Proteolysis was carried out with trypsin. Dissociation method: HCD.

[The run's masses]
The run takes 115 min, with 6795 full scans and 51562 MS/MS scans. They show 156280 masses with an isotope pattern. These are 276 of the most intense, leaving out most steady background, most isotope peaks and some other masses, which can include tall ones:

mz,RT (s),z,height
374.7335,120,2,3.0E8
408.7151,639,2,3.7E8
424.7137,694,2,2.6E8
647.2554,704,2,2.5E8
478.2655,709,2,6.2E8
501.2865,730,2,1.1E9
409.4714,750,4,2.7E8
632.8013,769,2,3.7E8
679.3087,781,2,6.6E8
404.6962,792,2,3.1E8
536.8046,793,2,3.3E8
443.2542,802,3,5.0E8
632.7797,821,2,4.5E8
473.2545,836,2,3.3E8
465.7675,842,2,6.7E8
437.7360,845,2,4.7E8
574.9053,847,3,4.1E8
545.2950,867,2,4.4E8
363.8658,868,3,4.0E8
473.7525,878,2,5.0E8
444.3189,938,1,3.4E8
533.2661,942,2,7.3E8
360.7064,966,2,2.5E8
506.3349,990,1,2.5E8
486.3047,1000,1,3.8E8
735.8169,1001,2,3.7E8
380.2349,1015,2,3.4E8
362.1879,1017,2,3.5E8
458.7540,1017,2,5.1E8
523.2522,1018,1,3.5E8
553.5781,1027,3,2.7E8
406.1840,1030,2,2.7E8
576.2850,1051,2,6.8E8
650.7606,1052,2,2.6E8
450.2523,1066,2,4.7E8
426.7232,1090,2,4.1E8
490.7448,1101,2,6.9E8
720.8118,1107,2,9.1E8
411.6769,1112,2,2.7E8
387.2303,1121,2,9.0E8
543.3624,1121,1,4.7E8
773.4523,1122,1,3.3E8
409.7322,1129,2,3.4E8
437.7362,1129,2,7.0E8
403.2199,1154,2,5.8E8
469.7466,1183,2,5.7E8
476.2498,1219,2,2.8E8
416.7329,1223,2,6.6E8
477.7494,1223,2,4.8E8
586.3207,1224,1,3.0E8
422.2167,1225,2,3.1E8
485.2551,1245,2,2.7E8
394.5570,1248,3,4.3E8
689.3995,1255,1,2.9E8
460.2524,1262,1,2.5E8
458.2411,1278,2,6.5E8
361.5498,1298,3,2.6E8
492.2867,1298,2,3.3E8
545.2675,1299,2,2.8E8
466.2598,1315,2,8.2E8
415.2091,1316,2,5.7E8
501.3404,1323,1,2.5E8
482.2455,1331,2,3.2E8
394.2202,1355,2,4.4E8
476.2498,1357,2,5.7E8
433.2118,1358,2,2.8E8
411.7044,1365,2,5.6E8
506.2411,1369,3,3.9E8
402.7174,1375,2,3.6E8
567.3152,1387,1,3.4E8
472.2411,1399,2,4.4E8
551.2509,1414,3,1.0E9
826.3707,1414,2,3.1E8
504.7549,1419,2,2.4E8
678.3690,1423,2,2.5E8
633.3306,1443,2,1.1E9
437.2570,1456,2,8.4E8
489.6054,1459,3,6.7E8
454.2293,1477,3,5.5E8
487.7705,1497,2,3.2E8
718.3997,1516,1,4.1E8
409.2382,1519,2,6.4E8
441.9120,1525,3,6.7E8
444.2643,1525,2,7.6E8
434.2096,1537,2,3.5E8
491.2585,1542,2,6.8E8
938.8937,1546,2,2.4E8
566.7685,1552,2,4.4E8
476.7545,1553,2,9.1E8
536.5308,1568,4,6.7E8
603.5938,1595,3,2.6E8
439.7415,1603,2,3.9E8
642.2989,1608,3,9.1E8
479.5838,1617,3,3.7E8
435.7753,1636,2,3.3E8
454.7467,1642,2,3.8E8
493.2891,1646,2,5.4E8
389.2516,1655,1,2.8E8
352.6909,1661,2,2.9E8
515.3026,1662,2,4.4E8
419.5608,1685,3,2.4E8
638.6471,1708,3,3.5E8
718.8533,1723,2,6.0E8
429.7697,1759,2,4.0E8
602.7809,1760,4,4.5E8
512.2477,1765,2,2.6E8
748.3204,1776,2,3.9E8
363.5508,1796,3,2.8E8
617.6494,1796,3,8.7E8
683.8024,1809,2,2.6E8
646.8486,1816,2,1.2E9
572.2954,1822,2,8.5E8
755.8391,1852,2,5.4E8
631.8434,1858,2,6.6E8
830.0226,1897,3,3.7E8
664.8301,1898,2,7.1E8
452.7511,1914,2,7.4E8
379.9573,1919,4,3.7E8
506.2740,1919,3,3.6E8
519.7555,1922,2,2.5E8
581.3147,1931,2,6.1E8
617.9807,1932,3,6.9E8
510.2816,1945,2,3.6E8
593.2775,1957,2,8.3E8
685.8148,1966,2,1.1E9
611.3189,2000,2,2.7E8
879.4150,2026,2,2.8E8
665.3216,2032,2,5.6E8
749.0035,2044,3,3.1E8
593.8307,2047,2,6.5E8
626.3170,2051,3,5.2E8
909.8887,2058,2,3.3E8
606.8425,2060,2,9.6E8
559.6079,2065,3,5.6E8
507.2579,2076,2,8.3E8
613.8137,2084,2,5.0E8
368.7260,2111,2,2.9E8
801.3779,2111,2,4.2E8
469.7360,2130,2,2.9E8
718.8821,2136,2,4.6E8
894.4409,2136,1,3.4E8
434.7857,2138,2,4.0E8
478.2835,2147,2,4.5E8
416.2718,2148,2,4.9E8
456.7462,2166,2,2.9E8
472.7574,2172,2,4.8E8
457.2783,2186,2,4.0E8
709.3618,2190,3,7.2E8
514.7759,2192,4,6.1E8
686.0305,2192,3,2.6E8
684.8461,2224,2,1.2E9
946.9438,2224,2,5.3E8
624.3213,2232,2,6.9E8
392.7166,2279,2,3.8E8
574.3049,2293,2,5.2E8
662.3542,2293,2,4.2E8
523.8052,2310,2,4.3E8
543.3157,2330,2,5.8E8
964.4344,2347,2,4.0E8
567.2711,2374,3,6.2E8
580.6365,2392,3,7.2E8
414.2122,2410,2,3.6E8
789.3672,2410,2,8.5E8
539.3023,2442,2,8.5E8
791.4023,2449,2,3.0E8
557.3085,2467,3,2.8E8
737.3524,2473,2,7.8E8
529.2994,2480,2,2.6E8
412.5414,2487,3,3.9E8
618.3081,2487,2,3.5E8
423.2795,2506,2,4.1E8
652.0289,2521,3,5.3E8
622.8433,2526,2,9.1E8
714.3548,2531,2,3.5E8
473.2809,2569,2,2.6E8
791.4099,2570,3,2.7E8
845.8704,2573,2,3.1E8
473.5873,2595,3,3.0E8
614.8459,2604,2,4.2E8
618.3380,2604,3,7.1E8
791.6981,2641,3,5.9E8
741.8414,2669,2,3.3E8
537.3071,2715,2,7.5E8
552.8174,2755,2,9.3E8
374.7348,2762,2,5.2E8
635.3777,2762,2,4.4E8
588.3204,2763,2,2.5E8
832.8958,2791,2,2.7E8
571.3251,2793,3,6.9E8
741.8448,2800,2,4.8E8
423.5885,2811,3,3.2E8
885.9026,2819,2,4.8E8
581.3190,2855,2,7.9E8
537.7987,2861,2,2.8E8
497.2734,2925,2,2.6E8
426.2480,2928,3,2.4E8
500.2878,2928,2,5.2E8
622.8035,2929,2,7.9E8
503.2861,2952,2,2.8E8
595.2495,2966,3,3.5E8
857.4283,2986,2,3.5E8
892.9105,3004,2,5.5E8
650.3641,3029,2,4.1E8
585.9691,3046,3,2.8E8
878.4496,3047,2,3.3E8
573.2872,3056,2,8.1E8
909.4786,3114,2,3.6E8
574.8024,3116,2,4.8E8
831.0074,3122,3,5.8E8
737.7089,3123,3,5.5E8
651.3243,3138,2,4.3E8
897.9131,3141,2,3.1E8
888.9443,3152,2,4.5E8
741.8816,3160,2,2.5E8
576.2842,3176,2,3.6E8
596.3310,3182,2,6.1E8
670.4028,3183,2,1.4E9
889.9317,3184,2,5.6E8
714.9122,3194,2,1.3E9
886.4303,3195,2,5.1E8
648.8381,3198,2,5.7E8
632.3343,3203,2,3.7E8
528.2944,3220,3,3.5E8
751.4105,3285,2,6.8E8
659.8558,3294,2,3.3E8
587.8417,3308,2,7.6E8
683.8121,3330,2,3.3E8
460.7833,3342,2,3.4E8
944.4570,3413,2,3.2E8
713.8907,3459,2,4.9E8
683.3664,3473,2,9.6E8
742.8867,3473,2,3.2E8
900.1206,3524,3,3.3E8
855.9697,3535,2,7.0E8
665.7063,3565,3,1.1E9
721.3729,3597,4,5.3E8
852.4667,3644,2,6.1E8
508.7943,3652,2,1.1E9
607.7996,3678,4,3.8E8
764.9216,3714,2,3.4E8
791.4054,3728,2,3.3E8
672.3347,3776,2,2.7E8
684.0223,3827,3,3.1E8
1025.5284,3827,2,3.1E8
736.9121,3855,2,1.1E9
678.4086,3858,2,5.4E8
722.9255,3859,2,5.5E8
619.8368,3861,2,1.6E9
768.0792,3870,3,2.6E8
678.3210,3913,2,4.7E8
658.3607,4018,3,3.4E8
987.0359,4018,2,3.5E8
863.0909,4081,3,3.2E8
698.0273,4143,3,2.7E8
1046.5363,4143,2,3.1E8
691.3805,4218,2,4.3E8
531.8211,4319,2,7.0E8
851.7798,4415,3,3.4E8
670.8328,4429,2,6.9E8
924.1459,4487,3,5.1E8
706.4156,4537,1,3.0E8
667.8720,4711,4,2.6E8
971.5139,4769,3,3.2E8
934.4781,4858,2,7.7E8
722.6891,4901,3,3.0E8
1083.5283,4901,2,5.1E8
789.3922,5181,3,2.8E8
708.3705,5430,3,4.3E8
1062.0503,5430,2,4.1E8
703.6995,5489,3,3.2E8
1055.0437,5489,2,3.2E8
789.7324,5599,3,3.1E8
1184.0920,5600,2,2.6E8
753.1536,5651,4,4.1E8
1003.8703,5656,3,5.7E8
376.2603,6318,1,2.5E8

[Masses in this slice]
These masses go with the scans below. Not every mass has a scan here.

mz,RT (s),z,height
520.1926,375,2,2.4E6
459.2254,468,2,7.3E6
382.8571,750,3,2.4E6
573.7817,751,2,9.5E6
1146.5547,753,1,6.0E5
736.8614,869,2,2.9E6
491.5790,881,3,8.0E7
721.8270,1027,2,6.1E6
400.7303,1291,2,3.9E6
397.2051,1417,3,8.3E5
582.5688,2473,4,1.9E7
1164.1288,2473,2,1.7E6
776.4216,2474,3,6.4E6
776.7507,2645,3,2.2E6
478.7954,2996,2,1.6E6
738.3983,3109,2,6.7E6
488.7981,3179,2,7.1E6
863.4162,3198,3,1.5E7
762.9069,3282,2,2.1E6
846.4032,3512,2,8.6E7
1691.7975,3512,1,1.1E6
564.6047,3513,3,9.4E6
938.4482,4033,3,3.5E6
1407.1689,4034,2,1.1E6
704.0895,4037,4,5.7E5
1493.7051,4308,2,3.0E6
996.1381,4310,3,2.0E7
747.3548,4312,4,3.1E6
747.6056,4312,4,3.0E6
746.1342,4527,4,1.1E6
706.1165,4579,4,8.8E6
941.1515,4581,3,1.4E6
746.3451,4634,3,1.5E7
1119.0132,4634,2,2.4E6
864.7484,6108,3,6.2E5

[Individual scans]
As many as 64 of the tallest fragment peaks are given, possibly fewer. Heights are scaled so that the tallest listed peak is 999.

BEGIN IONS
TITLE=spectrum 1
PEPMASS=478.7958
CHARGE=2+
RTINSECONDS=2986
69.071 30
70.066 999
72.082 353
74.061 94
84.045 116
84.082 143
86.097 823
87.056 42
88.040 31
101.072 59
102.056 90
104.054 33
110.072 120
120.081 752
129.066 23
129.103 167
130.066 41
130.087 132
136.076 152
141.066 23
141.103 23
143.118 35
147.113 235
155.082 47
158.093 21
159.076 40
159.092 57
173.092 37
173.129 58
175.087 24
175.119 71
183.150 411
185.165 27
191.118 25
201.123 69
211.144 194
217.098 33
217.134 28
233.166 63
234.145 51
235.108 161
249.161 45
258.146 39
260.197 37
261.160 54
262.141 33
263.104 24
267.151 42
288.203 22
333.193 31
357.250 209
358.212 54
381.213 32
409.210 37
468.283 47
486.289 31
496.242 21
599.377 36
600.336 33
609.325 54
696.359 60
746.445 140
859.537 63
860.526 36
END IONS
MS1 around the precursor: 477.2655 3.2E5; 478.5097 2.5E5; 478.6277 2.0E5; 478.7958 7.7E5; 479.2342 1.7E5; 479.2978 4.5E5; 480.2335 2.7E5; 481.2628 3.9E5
Assigned peaks: {"147.11": "y1", "260.20": "y2", "357.25": "y3", "486.29": "y4", "599.38": "y5", "746.45": "y6", "859.54": "y7", "211.14": "b2", "358.21": "b3", "600.34": "b5", "129.10": "y1-H2O", "130.09": "y1-NH3", "468.28": "y4-H2O", "183.15": "a2", "233.17": "internal LF-CO", "261.16": "internal LF", "70.07": "imm(P)", "84.05": "imm(E-H2O)", "84.08": "imm(K-NH3)", "86.10": "imm(L/I)", "102.06": "imm(E)", "120.08": "imm(F)"}
Suggested sequence: PLFIEPLK, probability 99%

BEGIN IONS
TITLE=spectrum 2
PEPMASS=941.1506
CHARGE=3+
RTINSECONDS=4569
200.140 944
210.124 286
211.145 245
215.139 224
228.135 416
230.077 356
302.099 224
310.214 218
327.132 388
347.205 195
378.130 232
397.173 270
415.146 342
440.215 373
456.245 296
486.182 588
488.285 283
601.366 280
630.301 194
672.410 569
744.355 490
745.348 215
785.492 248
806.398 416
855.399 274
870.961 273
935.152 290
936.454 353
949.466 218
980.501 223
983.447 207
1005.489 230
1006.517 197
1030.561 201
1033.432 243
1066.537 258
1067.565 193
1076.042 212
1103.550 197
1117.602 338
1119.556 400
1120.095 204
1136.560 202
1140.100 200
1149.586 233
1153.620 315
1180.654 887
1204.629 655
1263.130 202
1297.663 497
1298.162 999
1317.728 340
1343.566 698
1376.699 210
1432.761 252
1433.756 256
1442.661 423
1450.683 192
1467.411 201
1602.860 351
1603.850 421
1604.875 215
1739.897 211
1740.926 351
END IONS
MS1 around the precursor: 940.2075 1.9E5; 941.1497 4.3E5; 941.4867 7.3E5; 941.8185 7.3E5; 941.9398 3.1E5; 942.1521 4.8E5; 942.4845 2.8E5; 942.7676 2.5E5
Assigned peaks: {"488.29": "y4", "601.37": "y5", "672.41": "y6", "785.49": "y7", "1030.56": "y9", "1117.60": "y10", "1204.63": "y11", "1317.73": "y12", "1432.76": "y13", "1602.86": "y15", "1739.90": "y16", "1140.10": "y21²⁺", "1297.66": "y24²⁺", "228.14": "b2", "983.45": "b9", "210.12": "b2-H2O", "397.17": "b4-NH3", "630.30": "b12-NH3²⁺", "744.36": "b14-NH3²⁺", "200.14": "a2", "935.15": "precursor-H2O³⁺", "1298.16": "y24²⁺ 13C", "1433.76": "y13 13C", "1603.85": "y15 13C"}
Suggested sequence: QVADEFGVHVHGIDLSSNMLAIALER, probability 99%

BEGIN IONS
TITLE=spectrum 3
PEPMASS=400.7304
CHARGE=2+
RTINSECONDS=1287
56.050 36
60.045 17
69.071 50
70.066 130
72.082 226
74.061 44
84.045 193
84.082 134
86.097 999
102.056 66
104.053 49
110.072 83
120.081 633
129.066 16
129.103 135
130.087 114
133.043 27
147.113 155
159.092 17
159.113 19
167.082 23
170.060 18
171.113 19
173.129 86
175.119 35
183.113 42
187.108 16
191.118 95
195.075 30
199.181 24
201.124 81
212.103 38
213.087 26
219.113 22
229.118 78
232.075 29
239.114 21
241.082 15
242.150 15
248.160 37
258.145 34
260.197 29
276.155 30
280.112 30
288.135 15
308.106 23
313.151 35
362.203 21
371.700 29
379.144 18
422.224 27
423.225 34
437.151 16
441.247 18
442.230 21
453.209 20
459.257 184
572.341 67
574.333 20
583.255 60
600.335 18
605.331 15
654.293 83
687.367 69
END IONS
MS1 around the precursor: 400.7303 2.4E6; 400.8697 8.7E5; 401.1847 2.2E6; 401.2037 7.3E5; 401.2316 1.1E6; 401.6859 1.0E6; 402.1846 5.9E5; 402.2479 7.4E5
Assigned peaks: {"147.11": "y1", "248.16": "y2", "362.20": "y3", "459.26": "y4", "572.34": "y5", "687.37": "y6", "229.12": "b2", "129.10": "y1-H2O", "130.09": "y1-NH3", "441.25": "y4-H2O", "442.23": "y4-NH3", "201.12": "a2", "212.10": "internal PN", "313.15": "internal PNT", "70.07": "imm(P)", "74.06": "imm(T)", "84.08": "imm(K-NH3)", "86.10": "imm(L/I)"}
Suggested sequence: IDLPNTK, probability 99%

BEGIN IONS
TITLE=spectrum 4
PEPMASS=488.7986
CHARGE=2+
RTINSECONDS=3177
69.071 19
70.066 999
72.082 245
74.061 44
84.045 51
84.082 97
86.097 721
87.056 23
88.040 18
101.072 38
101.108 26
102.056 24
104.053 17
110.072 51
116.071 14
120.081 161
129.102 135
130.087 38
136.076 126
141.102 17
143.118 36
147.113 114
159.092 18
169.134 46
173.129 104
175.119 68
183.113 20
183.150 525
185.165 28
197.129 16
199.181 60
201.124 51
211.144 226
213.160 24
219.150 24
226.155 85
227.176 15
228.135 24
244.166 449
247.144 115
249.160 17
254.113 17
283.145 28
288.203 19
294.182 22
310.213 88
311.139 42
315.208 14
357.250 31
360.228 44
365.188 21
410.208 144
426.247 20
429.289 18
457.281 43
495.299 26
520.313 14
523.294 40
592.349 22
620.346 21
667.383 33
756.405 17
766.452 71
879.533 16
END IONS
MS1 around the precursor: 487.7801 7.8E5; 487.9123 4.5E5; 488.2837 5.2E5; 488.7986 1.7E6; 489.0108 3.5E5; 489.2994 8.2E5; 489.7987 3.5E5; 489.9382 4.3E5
Assigned peaks: {"147.11": "y1", "244.17": "y2", "357.25": "y3", "520.31": "y4", "667.38": "y5", "766.45": "y6", "879.53": "y7", "211.14": "b2", "310.21": "b3", "457.28": "b4", "620.35": "b5", "129.10": "y1-H2O", "130.09": "y1-NH3", "226.16": "y2-H2O", "183.15": "a2", "429.29": "a4", "592.35": "a5", "185.17": "internal IV-CO", "213.16": "internal IV", "219.15": "internal VF-CO", "247.14": "internal VF", "283.15": "internal FY-CO", "311.14": "internal FY", "360.23": "internal IVF", "410.21": "internal VFY", "523.29": "internal IVFY", "70.07": "imm(P)", "72.08": "imm(V)", "84.08": "imm(K-NH3)", "86.10": "imm(L/I)", "101.11": "imm(K)", "120.08": "imm(F)", "136.08": "imm(Y)"}
Suggested sequence: PIVFYIPK, probability 99%

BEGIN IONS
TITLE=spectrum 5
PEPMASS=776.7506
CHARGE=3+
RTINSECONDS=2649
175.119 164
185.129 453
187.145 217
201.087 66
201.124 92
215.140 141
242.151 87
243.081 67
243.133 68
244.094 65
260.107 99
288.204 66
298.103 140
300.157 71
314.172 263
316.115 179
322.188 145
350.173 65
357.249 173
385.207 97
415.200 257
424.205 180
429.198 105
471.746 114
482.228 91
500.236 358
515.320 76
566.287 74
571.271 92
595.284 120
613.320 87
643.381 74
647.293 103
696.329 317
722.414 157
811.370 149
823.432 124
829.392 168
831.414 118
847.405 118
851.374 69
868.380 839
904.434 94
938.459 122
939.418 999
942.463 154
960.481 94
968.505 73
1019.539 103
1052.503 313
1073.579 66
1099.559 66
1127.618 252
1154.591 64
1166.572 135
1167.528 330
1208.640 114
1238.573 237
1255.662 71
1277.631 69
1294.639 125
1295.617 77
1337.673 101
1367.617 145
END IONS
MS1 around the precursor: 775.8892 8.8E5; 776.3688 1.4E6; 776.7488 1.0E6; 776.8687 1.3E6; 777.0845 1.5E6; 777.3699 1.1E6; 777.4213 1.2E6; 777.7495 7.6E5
Assigned peaks: {"357.25": "y3", "515.32": "y5", "643.38": "y6", "322.19": "y6²⁺", "1127.62": "y11", "1255.66": "y12", "647.29": "b6", "847.41": "b8", "424.21": "b8²⁺", "960.48": "b9", "1073.58": "b10", "500.24": "b5-H2O", "829.39": "b8-H2O", "415.20": "b8-H2O²⁺", "942.46": "b9-H2O", "471.75": "b9-H2O²⁺", "244.09": "internal N[+0.9840]GA"}
Suggested sequence: VHGSHELSILQN[+0.9840]GAQLQGTPIK, probability 80%; alternatively anything else, probability 20%

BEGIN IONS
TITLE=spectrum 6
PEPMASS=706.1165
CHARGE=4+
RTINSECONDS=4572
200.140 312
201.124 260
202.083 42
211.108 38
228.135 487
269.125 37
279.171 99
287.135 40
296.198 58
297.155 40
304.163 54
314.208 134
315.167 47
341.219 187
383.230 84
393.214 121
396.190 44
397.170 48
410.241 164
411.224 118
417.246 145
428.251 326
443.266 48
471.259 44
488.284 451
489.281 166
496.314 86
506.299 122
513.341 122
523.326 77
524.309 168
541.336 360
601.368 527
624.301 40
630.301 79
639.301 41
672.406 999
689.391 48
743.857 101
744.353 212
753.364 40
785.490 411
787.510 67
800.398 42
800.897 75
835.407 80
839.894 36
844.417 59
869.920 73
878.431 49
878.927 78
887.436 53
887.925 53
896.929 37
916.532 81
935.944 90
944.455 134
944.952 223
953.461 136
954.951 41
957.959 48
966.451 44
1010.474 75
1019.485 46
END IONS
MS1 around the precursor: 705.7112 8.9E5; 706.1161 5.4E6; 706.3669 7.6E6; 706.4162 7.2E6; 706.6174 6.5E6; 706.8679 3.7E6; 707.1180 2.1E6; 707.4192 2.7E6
Same neutral mass as scan 2, at another charge and at about the same time. Recurring here: scan 2's b2, y4, y5, y6 and y7.
Assigned peaks: {"304.16": "y2", "417.25": "y3", "488.28": "y4", "601.37": "y5", "672.41": "y6", "785.49": "y7", "916.53": "y8", "228.14": "b2", "953.46": "b18²⁺", "287.14": "y2-NH3", "471.26": "y4-NH3", "211.11": "b2-NH3", "396.19": "b4-H2O", "397.17": "b4-NH3", "630.30": "b12-NH3²⁺", "743.86": "b14-H2O²⁺", "744.35": "b14-NH3²⁺", "800.40": "b15-H2O²⁺", "800.90": "b15-NH3²⁺", "844.42": "b16-NH3²⁺", "887.44": "b17-H2O²⁺", "887.93": "b17-NH3²⁺", "944.46": "b18-H2O²⁺", "944.95": "b18-NH3²⁺", "1010.47": "b19-NH3²⁺", "200.14": "a2", "201.12": "internal LS", "202.08": "internal SN"}
Suggested sequence: QVADEFGVHVHGIDLSSNMLAIALER, probability 90%

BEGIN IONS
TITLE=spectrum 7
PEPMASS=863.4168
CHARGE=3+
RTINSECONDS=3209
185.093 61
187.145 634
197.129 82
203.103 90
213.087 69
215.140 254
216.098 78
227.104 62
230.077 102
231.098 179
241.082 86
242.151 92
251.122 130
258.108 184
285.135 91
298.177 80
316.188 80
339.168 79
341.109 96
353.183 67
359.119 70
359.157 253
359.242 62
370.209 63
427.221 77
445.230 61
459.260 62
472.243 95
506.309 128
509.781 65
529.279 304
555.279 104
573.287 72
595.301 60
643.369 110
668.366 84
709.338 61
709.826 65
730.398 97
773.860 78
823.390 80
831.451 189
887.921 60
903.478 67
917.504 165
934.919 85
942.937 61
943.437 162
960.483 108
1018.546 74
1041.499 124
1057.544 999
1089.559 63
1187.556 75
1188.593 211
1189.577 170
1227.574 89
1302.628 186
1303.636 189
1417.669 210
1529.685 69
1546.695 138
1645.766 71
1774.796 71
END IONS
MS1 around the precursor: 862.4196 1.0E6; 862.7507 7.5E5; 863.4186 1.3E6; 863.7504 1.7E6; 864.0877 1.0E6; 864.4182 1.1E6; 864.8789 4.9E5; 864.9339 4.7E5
Assigned peaks: {"359.24": "y3", "506.31": "y4", "643.37": "y5", "730.40": "y6", "831.45": "y7", "960.48": "y8", "1057.54": "y9", "529.28": "y9²⁺", "1188.59": "y10", "1302.63": "y11", "1417.67": "y12", "709.34": "y12²⁺", "1546.70": "y13", "773.86": "y13²⁺", "1645.77": "y14", "823.39": "y14²⁺", "1774.80": "y15", "887.92": "y15²⁺", "1187.56": "y20²⁺", "215.14": "b2", "316.19": "b3", "445.23": "b4", "573.29": "b5", "472.24": "y8-NH3²⁺", "1529.69": "y13-NH3", "942.94": "y16-H2O²⁺", "943.44": "y16-NH3²⁺", "197.13": "b2-H2O", "298.18": "b3-H2O", "427.22": "b4-H2O", "555.28": "b5-H2O", "668.37": "b6-H2O", "187.15": "a2", "203.10": "internal TE-CO", "213.09": "internal TE-H2O", "227.10": "internal PE", "230.08": "internal N[+0.9840]N", "231.10": "internal TE", "242.15": "internal QI", "258.11": "internal EQ", "285.14": "internal HF", "341.11": "internal EN[+0.9840]N-H2O", "359.12": "internal EN[+0.9840]N", "359.16": "internal TEQ", "370.21": "internal QIQ", "1303.64": "y11 13C"}
Suggested sequence: TITEQIQEVEN[+0.9840]NMPETSHFLAR, probability 70%; alternatively TITEQIQEVENN[+0.9840]MPETSHFLAR, probability 25%
The doubt is over which residue is modified.

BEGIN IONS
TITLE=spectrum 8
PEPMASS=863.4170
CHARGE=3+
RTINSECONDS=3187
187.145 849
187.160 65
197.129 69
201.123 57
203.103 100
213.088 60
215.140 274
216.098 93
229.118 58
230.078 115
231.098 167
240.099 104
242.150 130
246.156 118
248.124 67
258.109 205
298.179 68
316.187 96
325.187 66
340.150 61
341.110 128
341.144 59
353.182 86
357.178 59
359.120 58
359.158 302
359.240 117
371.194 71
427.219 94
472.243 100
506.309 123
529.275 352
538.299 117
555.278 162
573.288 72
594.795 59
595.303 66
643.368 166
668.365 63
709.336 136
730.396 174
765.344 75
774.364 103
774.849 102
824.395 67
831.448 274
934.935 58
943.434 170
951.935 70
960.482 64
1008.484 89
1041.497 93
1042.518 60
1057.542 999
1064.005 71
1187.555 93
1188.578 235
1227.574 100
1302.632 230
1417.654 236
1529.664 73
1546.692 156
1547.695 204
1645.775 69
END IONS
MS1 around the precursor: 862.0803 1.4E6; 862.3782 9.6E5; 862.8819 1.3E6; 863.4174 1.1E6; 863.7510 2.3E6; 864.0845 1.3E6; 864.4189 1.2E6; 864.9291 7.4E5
Assigned peaks: {"246.16": "y2", "359.24": "y3", "506.31": "y4", "643.37": "y5", "730.40": "y6", "831.45": "y7", "960.48": "y8", "1057.54": "y9", "529.28": "y9²⁺", "1188.58": "y10", "594.80": "y10²⁺", "1302.63": "y11", "1417.65": "y12", "709.34": "y12²⁺", "1546.69": "y13", "1645.78": "y14", "951.94": "y16²⁺", "1008.48": "y17²⁺", "1187.56": "y20²⁺", "215.14": "b2", "316.19": "b3", "573.29": "b5", "1529.66": "y13-NH3", "765.34": "y13-NH3²⁺", "1064.01": "y18-NH3²⁺", "197.13": "b2-H2O", "298.18": "b3-H2O", "427.22": "b4-H2O", "555.28": "b5-H2O", "668.37": "b6-H2O", "187.15": "a2", "201.12": "internal EV-CO", "203.10": "internal TE-CO", "213.09": "internal TE-H2O", "229.12": "internal EV", "230.08": "internal N[+0.9840]N", "231.10": "internal TE", "240.10": "internal EQ-H2O", "242.15": "internal QI", "258.11": "internal EQ", "341.11": "internal EN[+0.9840]N-H2O", "341.14": "internal TEQ-H2O", "353.18": "internal EQI-H2O", "357.18": "internal QEV", "359.12": "internal EN[+0.9840]N", "359.16": "internal TEQ", "371.19": "internal EQI", "472.24": "internal ITEQ", "1547.70": "y13 13C"}
Suggested sequence: TITEQIQEVEN[+0.9840]NMPETSHFLAR, probability 80%; alternatively TITEQIQEVENN[+0.9840]MPETSHFLAR, probability 20%
The doubt is over which residue is modified.

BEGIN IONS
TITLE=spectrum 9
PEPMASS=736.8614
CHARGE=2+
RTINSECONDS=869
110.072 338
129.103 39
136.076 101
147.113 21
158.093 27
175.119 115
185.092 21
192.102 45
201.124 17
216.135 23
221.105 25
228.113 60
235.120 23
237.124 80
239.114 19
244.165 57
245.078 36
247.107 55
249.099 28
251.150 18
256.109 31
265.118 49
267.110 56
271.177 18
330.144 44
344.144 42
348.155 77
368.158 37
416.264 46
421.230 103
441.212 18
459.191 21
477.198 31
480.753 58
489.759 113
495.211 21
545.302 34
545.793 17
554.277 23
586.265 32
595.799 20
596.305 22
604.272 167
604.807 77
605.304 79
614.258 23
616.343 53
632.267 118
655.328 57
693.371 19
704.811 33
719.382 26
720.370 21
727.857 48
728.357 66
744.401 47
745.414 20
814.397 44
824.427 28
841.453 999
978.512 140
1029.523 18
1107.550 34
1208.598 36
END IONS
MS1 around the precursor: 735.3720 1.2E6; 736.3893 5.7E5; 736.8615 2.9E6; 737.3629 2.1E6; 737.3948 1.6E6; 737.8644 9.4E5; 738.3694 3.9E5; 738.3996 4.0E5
Assigned peaks: {"175.12": "y1", "416.26": "y3", "545.30": "y4", "616.34": "y5", "744.40": "y6", "841.45": "y7", "421.23": "y7²⁺", "978.51": "y8", "489.76": "y8²⁺", "1107.55": "y9", "554.28": "y9²⁺", "1208.60": "y10", "604.81": "y10²⁺", "655.33": "y11²⁺", "265.12": "b2", "495.21": "b4", "632.27": "b5", "158.09": "y1-NH3", "271.18": "y2-NH3", "824.43": "y7-NH3", "480.75": "y8-H2O²⁺", "595.80": "y10-H2O²⁺", "247.11": "b2-H2O", "348.16": "b3-H2O", "477.20": "b4-H2O", "614.26": "b5-H2O", "237.12": "a2", "604.27": "a5", "727.86": "precursor-H2O²⁺", "728.36": "precursor-NH3²⁺", "235.12": "internal HP", "239.11": "internal EH-CO", "249.10": "internal EH-H2O", "267.11": "internal EH", "368.16": "internal TEH", "110.07": "imm(H)", "136.08": "imm(Y)", "596.31": "y10-H2O²⁺ 13C", "605.30": "y10²⁺ 13C"}
Suggested sequence: YTTEHPQAEQIR, probability 99%

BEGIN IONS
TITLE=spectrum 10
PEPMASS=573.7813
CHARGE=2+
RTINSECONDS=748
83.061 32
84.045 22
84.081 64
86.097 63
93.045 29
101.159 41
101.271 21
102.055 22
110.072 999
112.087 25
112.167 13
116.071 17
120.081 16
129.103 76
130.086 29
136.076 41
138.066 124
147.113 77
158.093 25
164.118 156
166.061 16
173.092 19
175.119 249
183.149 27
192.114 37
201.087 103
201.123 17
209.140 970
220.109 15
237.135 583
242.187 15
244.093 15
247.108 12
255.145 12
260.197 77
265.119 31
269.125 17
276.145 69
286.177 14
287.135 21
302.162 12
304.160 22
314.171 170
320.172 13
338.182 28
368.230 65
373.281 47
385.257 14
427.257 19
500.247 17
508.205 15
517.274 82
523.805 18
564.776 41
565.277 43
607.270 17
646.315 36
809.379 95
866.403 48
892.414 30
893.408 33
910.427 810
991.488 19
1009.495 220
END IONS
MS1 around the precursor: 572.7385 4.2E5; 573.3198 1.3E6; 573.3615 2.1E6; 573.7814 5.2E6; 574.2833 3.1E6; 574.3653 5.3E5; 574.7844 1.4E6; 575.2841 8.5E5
Assigned peaks: {"175.12": "y1", "304.16": "y2", "517.27": "y4", "646.32": "y5", "809.38": "y6", "910.43": "y7", "1009.50": "y8", "237.14": "b2", "338.18": "b3", "158.09": "y1-NH3", "287.14": "y2-NH3", "500.25": "y4-NH3", "892.41": "y7-H2O", "893.41": "y7-NH3", "991.49": "y8-H2O", "320.17": "b3-H2O", "209.14": "a2", "564.78": "precursor-H2O²⁺", "201.12": "internal VT", "244.09": "internal EN", "247.11": "internal TY-H2O", "265.12": "internal TY", "508.21": "internal TYEN", "84.05": "imm(E-H2O)", "102.06": "imm(E)", "110.07": "imm(H)", "112.09": "imm(R-NH3)", "136.08": "imm(Y)", "565.28": "precursor-H2O²⁺ 13C"}
Suggested sequence: HVTYENVER, probability 99%

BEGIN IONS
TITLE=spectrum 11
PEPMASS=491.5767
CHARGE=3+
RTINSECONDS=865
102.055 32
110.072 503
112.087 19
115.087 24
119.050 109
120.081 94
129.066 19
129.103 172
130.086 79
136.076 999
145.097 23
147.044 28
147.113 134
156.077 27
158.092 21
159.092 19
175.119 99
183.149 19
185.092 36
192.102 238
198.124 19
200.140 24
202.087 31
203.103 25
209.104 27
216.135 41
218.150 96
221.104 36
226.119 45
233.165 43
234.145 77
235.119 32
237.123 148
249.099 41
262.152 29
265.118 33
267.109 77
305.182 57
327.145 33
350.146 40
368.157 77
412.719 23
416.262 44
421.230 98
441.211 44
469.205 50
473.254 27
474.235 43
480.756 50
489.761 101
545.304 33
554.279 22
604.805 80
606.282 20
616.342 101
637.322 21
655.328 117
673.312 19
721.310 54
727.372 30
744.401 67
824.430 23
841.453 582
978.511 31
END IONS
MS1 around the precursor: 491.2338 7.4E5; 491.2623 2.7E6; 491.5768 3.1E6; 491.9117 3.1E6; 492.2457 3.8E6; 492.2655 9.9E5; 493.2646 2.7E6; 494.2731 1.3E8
The same neutral mass as scan 9, at another charge and at about the same time. Shared peaks include that scan's y6, y7, y7²⁺, y8, y8²⁺, y9²⁺, y10²⁺ and y11²⁺.
Assigned peaks: {"175.12": "y1", "416.26": "y3", "545.30": "y4", "616.34": "y5", "744.40": "y6", "841.45": "y7", "421.23": "y7²⁺", "978.51": "y8", "489.76": "y8²⁺", "554.28": "y9²⁺", "604.81": "y10²⁺", "655.33": "y11²⁺", "265.12": "b2", "158.09": "y1-NH3", "727.37": "y6-NH3", "824.43": "y7-NH3", "412.72": "y7-NH3²⁺", "480.76": "y8-H2O²⁺", "237.12": "a2", "185.09": "internal TT-H2O", "198.12": "internal PQ-CO", "203.10": "internal TT", "226.12": "internal PQ", "235.12": "internal HP", "249.10": "internal EH-H2O", "267.11": "internal EH", "350.15": "internal TEH-H2O", "368.16": "internal TEH", "469.21": "internal TTEH", "102.06": "imm(E)", "110.07": "imm(H)", "112.09": "imm(R-NH3)", "136.08": "imm(Y)"}
Suggested sequence: YTTEHPQAEQIR, probability 99%

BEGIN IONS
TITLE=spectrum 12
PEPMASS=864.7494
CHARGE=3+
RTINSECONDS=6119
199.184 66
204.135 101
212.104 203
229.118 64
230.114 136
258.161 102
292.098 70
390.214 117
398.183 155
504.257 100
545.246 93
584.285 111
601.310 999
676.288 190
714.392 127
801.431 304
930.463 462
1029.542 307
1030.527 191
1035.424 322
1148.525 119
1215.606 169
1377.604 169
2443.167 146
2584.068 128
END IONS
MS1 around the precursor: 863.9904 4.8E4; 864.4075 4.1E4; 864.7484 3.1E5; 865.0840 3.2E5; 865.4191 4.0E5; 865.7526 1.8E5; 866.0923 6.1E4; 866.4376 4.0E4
Assigned peaks: {"204.14": "y2", "390.21": "y3", "504.26": "y4", "601.31": "y5", "714.39": "y6", "801.43": "y7", "930.46": "y8", "1029.54": "y9", "1215.61": "y10", "676.29": "b6", "1035.42": "b9", "1148.53": "b10", "1377.60": "b12", "584.29": "y5-NH3", "212.10": "internal PN", "229.12": "internal VE", "230.11": "internal TQ", "398.18": "internal PNW"}
Suggested sequence: PESTNFTEEITQWVESLPNWGK, probability 99%

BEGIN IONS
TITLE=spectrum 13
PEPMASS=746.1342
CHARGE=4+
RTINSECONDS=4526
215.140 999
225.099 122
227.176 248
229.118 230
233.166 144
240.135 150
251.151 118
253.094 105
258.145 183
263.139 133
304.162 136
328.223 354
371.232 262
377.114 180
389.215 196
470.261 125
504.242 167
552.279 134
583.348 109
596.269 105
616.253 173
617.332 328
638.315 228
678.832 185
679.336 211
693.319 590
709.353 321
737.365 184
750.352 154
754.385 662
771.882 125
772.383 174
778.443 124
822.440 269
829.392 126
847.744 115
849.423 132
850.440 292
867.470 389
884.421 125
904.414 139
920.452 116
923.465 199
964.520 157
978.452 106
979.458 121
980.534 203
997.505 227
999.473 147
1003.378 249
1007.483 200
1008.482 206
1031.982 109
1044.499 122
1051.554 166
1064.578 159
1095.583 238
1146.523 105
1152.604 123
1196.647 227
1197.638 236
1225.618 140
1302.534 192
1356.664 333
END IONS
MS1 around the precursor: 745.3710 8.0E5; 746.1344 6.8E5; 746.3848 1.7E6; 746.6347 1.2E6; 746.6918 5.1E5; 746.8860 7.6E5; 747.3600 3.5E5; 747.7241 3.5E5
Assigned peaks: {"389.22": "y3", "504.24": "y4", "617.33": "y5", "754.39": "y6", "867.47": "y7", "1095.58": "y9", "1196.65": "y10", "1356.66": "y11", "678.83": "y11²⁺", "771.88": "y13²⁺", "829.39": "y14²⁺", "847.74": "y22³⁺", "215.14": "b2", "328.22": "b3", "1064.58": "b10", "258.15": "y2-NH3", "737.37": "y6-NH3", "850.44": "y7-NH3", "979.46": "y17-NH3²⁺", "225.10": "internal SH", "227.18": "internal LL", "229.12": "internal LD", "251.15": "internal IH", "253.09": "internal HD", "377.11": "internal C[+57.0215]TD", "679.34": "y11²⁺ 13C", "772.38": "y13²⁺ 13C"}
Suggested sequence: TLLIVSHDQGFLDSVC[+57.0215]TDIIHLDNQK, probability 99%
Probably co-isolated: KGEADEEEDLDALLASFQEK [z=3] - y5 638.32, y6 709.35, y7 822.44, b12 1302.53

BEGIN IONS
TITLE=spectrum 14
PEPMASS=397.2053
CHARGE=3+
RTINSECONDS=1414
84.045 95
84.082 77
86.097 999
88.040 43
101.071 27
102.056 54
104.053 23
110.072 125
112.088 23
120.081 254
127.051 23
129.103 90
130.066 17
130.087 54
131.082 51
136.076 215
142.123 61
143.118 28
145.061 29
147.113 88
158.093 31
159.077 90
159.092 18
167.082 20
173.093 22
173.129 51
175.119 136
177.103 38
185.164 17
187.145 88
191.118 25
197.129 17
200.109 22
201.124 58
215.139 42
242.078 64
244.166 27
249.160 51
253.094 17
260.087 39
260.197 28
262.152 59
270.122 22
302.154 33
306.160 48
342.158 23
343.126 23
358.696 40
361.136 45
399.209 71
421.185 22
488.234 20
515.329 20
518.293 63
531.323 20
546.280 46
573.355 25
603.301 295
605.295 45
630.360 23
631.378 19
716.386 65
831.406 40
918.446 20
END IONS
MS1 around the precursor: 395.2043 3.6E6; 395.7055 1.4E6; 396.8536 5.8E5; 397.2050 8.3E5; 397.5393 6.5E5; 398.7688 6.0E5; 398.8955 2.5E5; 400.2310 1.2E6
Assigned peaks: {"175.12": "y1", "262.15": "y2", "399.21": "y3", "200.11": "y3²⁺", "546.28": "y4", "603.30": "y5", "302.15": "y5²⁺", "716.39": "y6", "358.70": "y6²⁺", "831.41": "y7", "918.45": "y8", "488.23": "y9²⁺", "215.14": "b2", "158.09": "y1-NH3", "197.13": "b2-H2O", "187.15": "a2", "244.17": "a3", "127.05": "internal GS-H2O", "131.08": "internal TG-CO", "145.06": "internal GS", "159.08": "internal TG", "242.08": "internal GSD-H2O", "260.09": "internal GSD", "342.16": "internal GFH", "361.14": "internal TGSD", "86.10": "imm(L/I)", "88.04": "imm(D)", "110.07": "imm(H)", "112.09": "imm(R-NH3)", "120.08": "imm(F)"}
Suggested sequence: ITGSDIGFHSR, probability 99%

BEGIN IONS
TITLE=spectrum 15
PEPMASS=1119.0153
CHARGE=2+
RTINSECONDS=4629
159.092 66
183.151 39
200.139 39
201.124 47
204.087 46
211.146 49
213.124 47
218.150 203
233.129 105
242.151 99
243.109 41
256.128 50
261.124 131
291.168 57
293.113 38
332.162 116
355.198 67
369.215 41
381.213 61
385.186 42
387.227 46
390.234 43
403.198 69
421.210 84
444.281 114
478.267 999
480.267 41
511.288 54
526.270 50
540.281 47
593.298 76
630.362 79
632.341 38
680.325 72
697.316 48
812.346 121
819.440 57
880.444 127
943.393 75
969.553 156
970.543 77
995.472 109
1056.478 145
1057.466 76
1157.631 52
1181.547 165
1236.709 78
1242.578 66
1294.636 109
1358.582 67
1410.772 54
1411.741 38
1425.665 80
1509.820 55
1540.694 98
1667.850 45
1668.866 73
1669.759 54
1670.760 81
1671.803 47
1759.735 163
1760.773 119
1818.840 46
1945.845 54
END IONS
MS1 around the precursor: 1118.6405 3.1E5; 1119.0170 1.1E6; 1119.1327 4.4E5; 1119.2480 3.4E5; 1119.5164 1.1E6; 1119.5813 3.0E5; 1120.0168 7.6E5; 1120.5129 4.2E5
Assigned peaks: {"218.15": "y2", "381.21": "y3", "478.27": "y4", "593.30": "y5", "680.33": "y6", "880.44": "y8", "995.47": "y9", "1181.55": "y10", "1294.64": "y11", "1425.67": "y12", "1540.69": "y13", "1669.76": "y14", "1945.85": "y16", "421.21": "b3", "697.32": "b5", "812.35": "b6", "943.39": "b7", "1056.48": "b8", "1759.74": "b14", "200.14": "y2-H2O", "201.12": "y2-NH3", "403.20": "b3-H2O", "233.13": "internal PY-CO", "261.12": "internal PY", "293.11": "internal YE", "332.16": "internal PYA", "159.09": "imm(W)", "1670.76": "y14 13C"}
Suggested sequence: KYEFEDMLWDSLSDPYAK, probability 99%

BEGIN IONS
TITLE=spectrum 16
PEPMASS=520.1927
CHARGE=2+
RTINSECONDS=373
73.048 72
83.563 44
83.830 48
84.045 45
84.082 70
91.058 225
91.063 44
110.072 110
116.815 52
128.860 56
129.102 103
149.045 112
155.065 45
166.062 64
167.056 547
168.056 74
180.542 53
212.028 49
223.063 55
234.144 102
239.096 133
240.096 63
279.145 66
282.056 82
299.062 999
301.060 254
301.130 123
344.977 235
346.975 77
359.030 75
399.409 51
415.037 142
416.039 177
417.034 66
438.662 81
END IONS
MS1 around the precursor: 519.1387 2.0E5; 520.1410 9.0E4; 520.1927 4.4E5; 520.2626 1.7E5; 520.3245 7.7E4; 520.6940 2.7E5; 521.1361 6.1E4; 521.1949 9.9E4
Assigned peaks: {"234.14": "y2", "129.10": "y1-H2O", "301.13": "y5-NH3²⁺", "84.08": "imm(K-NH3)", "110.07": "imm(H)"}
Suggested sequence: C[+57.0215]C[+57.0215]TSHC[+57.0215]SK, probability 35%; alternatively anything else, probability 65%

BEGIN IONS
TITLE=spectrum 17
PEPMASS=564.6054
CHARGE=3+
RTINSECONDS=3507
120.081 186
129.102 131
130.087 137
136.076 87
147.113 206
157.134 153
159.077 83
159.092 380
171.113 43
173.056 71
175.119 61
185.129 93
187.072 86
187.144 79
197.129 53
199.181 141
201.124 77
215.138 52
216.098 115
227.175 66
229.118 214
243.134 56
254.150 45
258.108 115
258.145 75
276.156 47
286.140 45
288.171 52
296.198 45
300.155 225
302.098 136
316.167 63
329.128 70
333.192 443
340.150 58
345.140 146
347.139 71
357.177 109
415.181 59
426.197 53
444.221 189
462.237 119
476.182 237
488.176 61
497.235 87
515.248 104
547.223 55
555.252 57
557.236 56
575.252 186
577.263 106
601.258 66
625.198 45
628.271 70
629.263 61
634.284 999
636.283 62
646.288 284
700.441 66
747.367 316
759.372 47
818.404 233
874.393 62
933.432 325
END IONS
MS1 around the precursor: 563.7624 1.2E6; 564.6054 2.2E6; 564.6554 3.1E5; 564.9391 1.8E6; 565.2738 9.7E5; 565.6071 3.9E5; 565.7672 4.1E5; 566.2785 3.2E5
Assigned peaks: {"147.11": "y1", "333.19": "y2", "462.24": "y3", "577.26": "y4", "634.28": "y5", "747.37": "y6", "818.40": "y7", "933.43": "y8", "347.14": "b3", "476.18": "b4", "575.25": "b5", "646.29": "b6", "759.37": "b7", "874.39": "b8", "129.10": "y1-H2O", "130.09": "y1-NH3", "316.17": "y2-NH3", "444.22": "y3-H2O", "515.25": "y9-NH3²⁺", "329.13": "b3-H2O", "557.24": "b5-H2O", "628.27": "b6-H2O", "629.26": "b6-NH3", "157.13": "internal AI-CO", "159.08": "internal DA-CO", "171.11": "internal VA", "173.06": "internal GD", "185.13": "internal AI", "187.07": "internal DA", "201.12": "internal EV-CO", "216.10": "internal SQ", "229.12": "internal EV", "258.11": "internal QE", "286.14": "internal LGD", "300.16": "internal EVA", "302.10": "internal GDE", "345.14": "internal SQE", "357.18": "internal QEV", "415.18": "internal LGDE", "488.18": "internal GDEW", "159.09": "imm(W)"}
Suggested sequence: MSQEVAIDALGDEWK, probability 99%

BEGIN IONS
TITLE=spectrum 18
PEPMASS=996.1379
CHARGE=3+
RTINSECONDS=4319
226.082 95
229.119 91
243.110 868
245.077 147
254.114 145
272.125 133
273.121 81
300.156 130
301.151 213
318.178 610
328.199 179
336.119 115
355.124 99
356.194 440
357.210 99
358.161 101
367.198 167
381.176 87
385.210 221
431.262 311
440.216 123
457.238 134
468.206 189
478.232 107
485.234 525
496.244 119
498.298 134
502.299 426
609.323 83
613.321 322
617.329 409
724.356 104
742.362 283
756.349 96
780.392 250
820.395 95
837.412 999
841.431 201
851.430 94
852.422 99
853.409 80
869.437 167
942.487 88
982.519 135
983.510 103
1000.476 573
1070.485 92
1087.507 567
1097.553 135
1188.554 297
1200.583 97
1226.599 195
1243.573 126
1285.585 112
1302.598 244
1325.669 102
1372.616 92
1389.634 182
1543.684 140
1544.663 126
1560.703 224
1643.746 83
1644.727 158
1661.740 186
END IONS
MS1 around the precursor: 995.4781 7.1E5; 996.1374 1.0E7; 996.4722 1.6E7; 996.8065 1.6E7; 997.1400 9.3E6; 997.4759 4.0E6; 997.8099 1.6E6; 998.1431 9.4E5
Assigned peaks: {"318.18": "y3", "431.26": "y4", "502.30": "y5", "617.33": "y6", "780.39": "y7", "837.41": "y8", "1000.48": "y9", "1087.51": "y10", "1188.55": "y11", "1302.60": "y12", "1389.63": "y13", "1560.70": "y15", "1661.74": "y16", "243.11": "b3", "356.19": "b4", "485.23": "b5", "756.35": "b8", "869.44": "b9", "982.52": "b10", "1097.55": "b11", "1226.60": "b12", "1325.67": "b13", "301.15": "y3-NH3", "1070.49": "y10-NH3", "1285.59": "y12-NH3", "1372.62": "y13-NH3", "1543.68": "y15-NH3", "1643.75": "y16-H2O", "1644.73": "y16-NH3", "226.08": "b3-NH3", "468.21": "b5-NH3", "851.43": "b9-H2O", "328.20": "a4", "457.24": "a5", "229.12": "internal ID", "245.08": "internal DE", "254.11": "internal PSS-H2O", "272.13": "internal PSS", "273.12": "internal TGN", "300.16": "internal GLE", "336.12": "internal GYD", "358.16": "internal IDE", "385.21": "internal PSSI", "613.32": "internal PSSIID"}
Suggested sequence: NAGLEPSSIIDEVTGNSNTSYGYDALNGK, probability 99%

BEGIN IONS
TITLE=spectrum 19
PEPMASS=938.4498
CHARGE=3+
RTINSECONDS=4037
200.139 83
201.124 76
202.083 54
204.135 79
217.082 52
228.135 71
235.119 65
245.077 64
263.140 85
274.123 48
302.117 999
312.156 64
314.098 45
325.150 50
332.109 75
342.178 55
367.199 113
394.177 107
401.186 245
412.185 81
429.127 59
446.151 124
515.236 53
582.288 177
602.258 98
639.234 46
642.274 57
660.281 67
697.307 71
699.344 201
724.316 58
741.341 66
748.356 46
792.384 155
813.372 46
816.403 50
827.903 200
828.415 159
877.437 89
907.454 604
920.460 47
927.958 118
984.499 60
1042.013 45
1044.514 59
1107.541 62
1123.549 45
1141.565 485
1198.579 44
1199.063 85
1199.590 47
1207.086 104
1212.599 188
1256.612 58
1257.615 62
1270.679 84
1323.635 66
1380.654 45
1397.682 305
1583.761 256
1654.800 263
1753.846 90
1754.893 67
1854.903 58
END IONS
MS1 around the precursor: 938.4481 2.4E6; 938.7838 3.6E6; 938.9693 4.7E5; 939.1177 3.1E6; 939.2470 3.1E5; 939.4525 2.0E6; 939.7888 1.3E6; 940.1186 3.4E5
Assigned peaks: {"204.14": "y2", "367.20": "y3", "582.29": "y5", "697.31": "y6", "907.45": "y8", "1044.51": "y9", "1141.57": "y10", "1212.60": "y11", "1397.68": "y13", "699.34": "y13²⁺", "1583.76": "y14", "792.38": "y14²⁺", "1654.80": "y15", "827.90": "y15²⁺", "877.44": "y16²⁺", "1854.90": "y17", "927.96": "y17²⁺", "984.50": "y18²⁺", "1042.01": "y19²⁺", "1207.09": "y22²⁺", "1256.61": "y23²⁺", "302.12": "b2", "401.19": "b3", "515.24": "b4", "602.26": "b5", "1123.55": "y10-H2O", "1323.64": "y12-NH3", "1380.65": "y13-NH3", "274.12": "a2", "200.14": "internal QV-CO", "201.12": "internal TV", "202.08": "internal NS", "217.08": "internal SE", "228.14": "internal QV", "235.12": "internal PH", "245.08": "internal ED", "314.10": "internal SED-H2O", "332.11": "internal SED", "342.18": "internal QVN", "446.15": "internal NSED"}
Suggested sequence: [+42.0106]-MQVNSEDITVAWGQAPHPLDSQYGK, probability 99%

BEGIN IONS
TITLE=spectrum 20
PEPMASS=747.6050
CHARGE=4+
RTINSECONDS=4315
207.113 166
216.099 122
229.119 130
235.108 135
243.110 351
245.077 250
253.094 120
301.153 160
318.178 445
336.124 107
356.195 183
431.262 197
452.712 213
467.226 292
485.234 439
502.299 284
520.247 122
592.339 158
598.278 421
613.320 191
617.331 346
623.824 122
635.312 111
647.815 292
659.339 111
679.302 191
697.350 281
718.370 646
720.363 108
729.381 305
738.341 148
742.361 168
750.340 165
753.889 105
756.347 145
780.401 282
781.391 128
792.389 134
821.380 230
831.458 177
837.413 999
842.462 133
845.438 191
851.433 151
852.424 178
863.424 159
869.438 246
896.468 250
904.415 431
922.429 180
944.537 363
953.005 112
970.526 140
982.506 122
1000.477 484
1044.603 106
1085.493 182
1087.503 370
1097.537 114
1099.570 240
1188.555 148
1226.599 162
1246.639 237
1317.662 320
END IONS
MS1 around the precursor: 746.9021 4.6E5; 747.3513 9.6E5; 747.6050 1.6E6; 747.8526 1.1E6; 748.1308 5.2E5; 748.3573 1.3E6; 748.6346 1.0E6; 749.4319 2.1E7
Assigned peaks: {"318.18": "y3", "431.26": "y4", "502.30": "y5", "617.33": "y6", "780.40": "y7", "837.41": "y8", "1000.48": "y9", "1087.50": "y10", "1188.56": "y11", "243.11": "b3", "356.20": "b4", "485.23": "b5", "756.35": "b8", "869.44": "b9", "982.51": "b10", "1097.54": "b11", "1226.60": "b12", "301.15": "y3-NH3", "467.23": "b5-H2O", "738.34": "b8-H2O", "851.43": "b9-H2O", "852.42": "b9-NH3", "216.10": "internal NT", "229.12": "internal ID", "245.08": "internal DE", "613.32": "internal PSSIID"}
Suggested sequence: NAGLEPSSIIDEVTGNSNTSYGYDALNGK via the M+1 peak, probability 85%; alternatively NAGLEPSSIIDEVTGN[+0.9840]SNTSYGYDALNGK, probability 5%; alternatively NAGLEPSSIIDEVTGNSN[+0.9840]TSYGYDALNGK, probability 5%
Either deamidation, or the instrument picked a heavier isotope.

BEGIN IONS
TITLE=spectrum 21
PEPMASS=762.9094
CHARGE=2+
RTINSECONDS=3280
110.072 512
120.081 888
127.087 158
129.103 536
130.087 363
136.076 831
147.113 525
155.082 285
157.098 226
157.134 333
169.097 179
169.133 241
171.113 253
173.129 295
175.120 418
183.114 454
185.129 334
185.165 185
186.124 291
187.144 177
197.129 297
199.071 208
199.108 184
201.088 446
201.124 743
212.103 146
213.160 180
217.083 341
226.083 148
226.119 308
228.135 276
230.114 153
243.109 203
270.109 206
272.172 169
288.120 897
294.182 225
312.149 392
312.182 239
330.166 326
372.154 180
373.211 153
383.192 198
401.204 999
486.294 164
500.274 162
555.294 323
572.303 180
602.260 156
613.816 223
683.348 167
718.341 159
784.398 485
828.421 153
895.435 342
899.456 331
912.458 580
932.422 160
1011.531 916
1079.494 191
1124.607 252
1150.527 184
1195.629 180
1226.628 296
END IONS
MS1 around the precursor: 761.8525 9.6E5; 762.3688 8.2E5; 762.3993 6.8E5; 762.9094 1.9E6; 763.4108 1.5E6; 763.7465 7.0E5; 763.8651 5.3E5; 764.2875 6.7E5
Assigned peaks: {"147.11": "y1", "294.18": "y2", "555.29": "y4", "683.35": "y5", "784.40": "y6", "912.46": "y7", "1011.53": "y8", "1124.61": "y9", "201.12": "b2", "330.17": "b3", "401.20": "b4", "129.10": "y1-H2O", "130.09": "y1-NH3", "895.44": "y7-NH3", "183.11": "b2-H2O", "383.19": "b4-H2O", "173.13": "a2", "373.21": "a4", "157.13": "internal AI-CO", "185.13": "internal AI", "185.17": "internal IV-CO", "199.07": "internal SE-H2O", "201.09": "internal EA", "212.10": "internal QT-H2O", "213.16": "internal IV", "217.08": "internal SE", "228.14": "internal VQ", "230.11": "internal QT", "243.11": "internal QN", "270.11": "internal SEA-H2O", "288.12": "internal SEA", "120.08": "imm(F)"}
Suggested sequence: LSEAIVQTQNFFK, probability 99%

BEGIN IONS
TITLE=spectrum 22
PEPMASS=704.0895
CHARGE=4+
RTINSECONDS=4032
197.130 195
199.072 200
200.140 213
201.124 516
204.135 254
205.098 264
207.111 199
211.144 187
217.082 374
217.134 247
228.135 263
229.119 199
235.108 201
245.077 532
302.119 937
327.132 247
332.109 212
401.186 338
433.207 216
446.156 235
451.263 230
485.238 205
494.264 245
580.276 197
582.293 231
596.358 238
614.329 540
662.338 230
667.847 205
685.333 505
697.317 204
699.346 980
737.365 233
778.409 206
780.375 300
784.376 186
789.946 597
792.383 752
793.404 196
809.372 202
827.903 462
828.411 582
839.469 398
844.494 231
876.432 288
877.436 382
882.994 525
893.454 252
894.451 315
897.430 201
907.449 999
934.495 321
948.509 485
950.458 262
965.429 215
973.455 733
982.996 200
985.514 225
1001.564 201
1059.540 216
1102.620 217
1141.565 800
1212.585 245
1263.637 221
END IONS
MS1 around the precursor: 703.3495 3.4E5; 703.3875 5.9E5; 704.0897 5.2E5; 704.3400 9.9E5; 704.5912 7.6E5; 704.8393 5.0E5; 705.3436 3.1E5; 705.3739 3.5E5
Same neutral mass as scan 19, at another charge and at about the same time. Shared peaks include that scan's y5, y6, y8, y10, y13²⁺, y14²⁺, y15²⁺ and y16²⁺.
Assigned peaks: {"204.14": "y2", "582.29": "y5", "697.32": "y6", "907.45": "y8", "1141.57": "y10", "699.35": "y13²⁺", "792.38": "y14²⁺", "827.90": "y15²⁺", "877.44": "y16²⁺", "302.12": "b2", "401.19": "b3", "332.11": "internal SED", "446.16": "internal NSED", "828.41": "y15²⁺ 13C"}
Suggested sequence: [+42.0106]-MQVNSEDITVAWGQAPHPLDSQYGK, probability 99%

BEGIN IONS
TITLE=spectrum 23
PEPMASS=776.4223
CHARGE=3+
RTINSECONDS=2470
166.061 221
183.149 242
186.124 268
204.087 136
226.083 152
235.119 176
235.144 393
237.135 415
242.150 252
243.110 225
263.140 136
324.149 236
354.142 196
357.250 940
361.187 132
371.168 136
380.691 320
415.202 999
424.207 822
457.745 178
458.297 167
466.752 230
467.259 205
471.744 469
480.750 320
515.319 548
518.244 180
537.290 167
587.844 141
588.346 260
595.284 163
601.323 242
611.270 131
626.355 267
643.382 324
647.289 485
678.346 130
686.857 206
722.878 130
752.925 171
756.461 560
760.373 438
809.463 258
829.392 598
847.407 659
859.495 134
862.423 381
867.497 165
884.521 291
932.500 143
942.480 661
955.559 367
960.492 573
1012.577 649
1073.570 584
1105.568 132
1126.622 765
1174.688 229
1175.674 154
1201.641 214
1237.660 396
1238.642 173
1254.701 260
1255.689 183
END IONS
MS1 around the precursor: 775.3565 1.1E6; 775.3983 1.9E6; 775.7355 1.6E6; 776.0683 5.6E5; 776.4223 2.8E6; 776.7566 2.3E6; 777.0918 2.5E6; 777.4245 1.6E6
Assigned peaks: {"357.25": "y3", "458.30": "y4", "515.32": "y5", "643.38": "y6", "756.46": "y7", "884.52": "y8", "955.56": "y9", "1012.58": "y10", "1126.62": "y11", "237.14": "b2", "518.24": "b5", "647.29": "b6", "324.15": "b6²⁺", "760.37": "b7", "380.69": "b7²⁺", "847.41": "b8", "424.21": "b8²⁺", "960.49": "b9", "480.75": "b9²⁺", "1073.57": "b10", "537.29": "b10²⁺", "1201.64": "b11", "601.32": "b11²⁺", "686.86": "b13²⁺", "626.36": "y6-NH3", "867.50": "y8-NH3", "1237.66": "y12-NH3", "829.39": "b8-H2O", "415.20": "b8-H2O²⁺", "942.48": "b9-H2O", "471.74": "b9-H2O²⁺", "932.50": "a9", "242.15": "internal LQ", "243.11": "internal QN", "354.14": "internal SHE", "371.17": "internal QNGA"}
Suggested sequence: VHGSHELSILQNGAQLQGTPIK, probability 99%

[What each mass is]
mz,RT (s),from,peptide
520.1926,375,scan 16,C[+57.0215]C[+57.0215]TSHC[+57.0215]SK (only a guess)
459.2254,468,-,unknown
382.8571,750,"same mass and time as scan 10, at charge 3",HVTYENVER
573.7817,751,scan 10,HVTYENVER
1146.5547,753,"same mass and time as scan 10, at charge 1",HVTYENVER
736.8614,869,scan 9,YTTEHPQAEQIR
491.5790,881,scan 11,YTTEHPQAEQIR
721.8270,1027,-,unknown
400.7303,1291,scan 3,IDLPNTK
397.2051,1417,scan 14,ITGSDIGFHSR
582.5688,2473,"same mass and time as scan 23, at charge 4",VHGSHELSILQNGAQLQGTPIK
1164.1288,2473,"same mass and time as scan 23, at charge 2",VHGSHELSILQNGAQLQGTPIK
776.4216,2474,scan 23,VHGSHELSILQNGAQLQGTPIK
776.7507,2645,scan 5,VHGSHELSILQN[+0.9840]GAQLQGTPIK (uncertain)
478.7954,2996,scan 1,PLFIEPLK
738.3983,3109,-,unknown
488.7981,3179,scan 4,PIVFYIPK
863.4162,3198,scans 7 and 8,TITEQIQEVEN[+0.9840]NMPETSHFLAR (site uncertain)
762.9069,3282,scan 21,LSEAIVQTQNFFK
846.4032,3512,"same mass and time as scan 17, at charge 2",MSQEVAIDALGDEWK
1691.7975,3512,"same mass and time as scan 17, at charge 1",MSQEVAIDALGDEWK
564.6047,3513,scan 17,MSQEVAIDALGDEWK
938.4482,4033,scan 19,[+42.0106]-MQVNSEDITVAWGQAPHPLDSQYGK
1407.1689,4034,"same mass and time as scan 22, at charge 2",[+42.0106]-MQVNSEDITVAWGQAPHPLDSQYGK
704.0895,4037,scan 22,[+42.0106]-MQVNSEDITVAWGQAPHPLDSQYGK
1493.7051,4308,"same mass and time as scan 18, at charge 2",NAGLEPSSIIDEVTGNSNTSYGYDALNGK
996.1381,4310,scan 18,NAGLEPSSIIDEVTGNSNTSYGYDALNGK
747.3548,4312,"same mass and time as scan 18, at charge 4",NAGLEPSSIIDEVTGNSNTSYGYDALNGK
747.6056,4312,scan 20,NAGLEPSSIIDEVTGNSNTSYGYDALNGK via the M+1 peak
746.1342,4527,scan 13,TLLIVSHDQGFLDSVC[+57.0215]TDIIHLDNQK
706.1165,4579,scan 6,QVADEFGVHVHGIDLSSNMLAIALER
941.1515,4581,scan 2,QVADEFGVHVHGIDLSSNMLAIALER
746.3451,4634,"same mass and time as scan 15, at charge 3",KYEFEDMLWDSLSDPYAK
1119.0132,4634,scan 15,KYEFEDMLWDSLSDPYAK
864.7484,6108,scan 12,PESTNFTEEITQWVESLPNWGK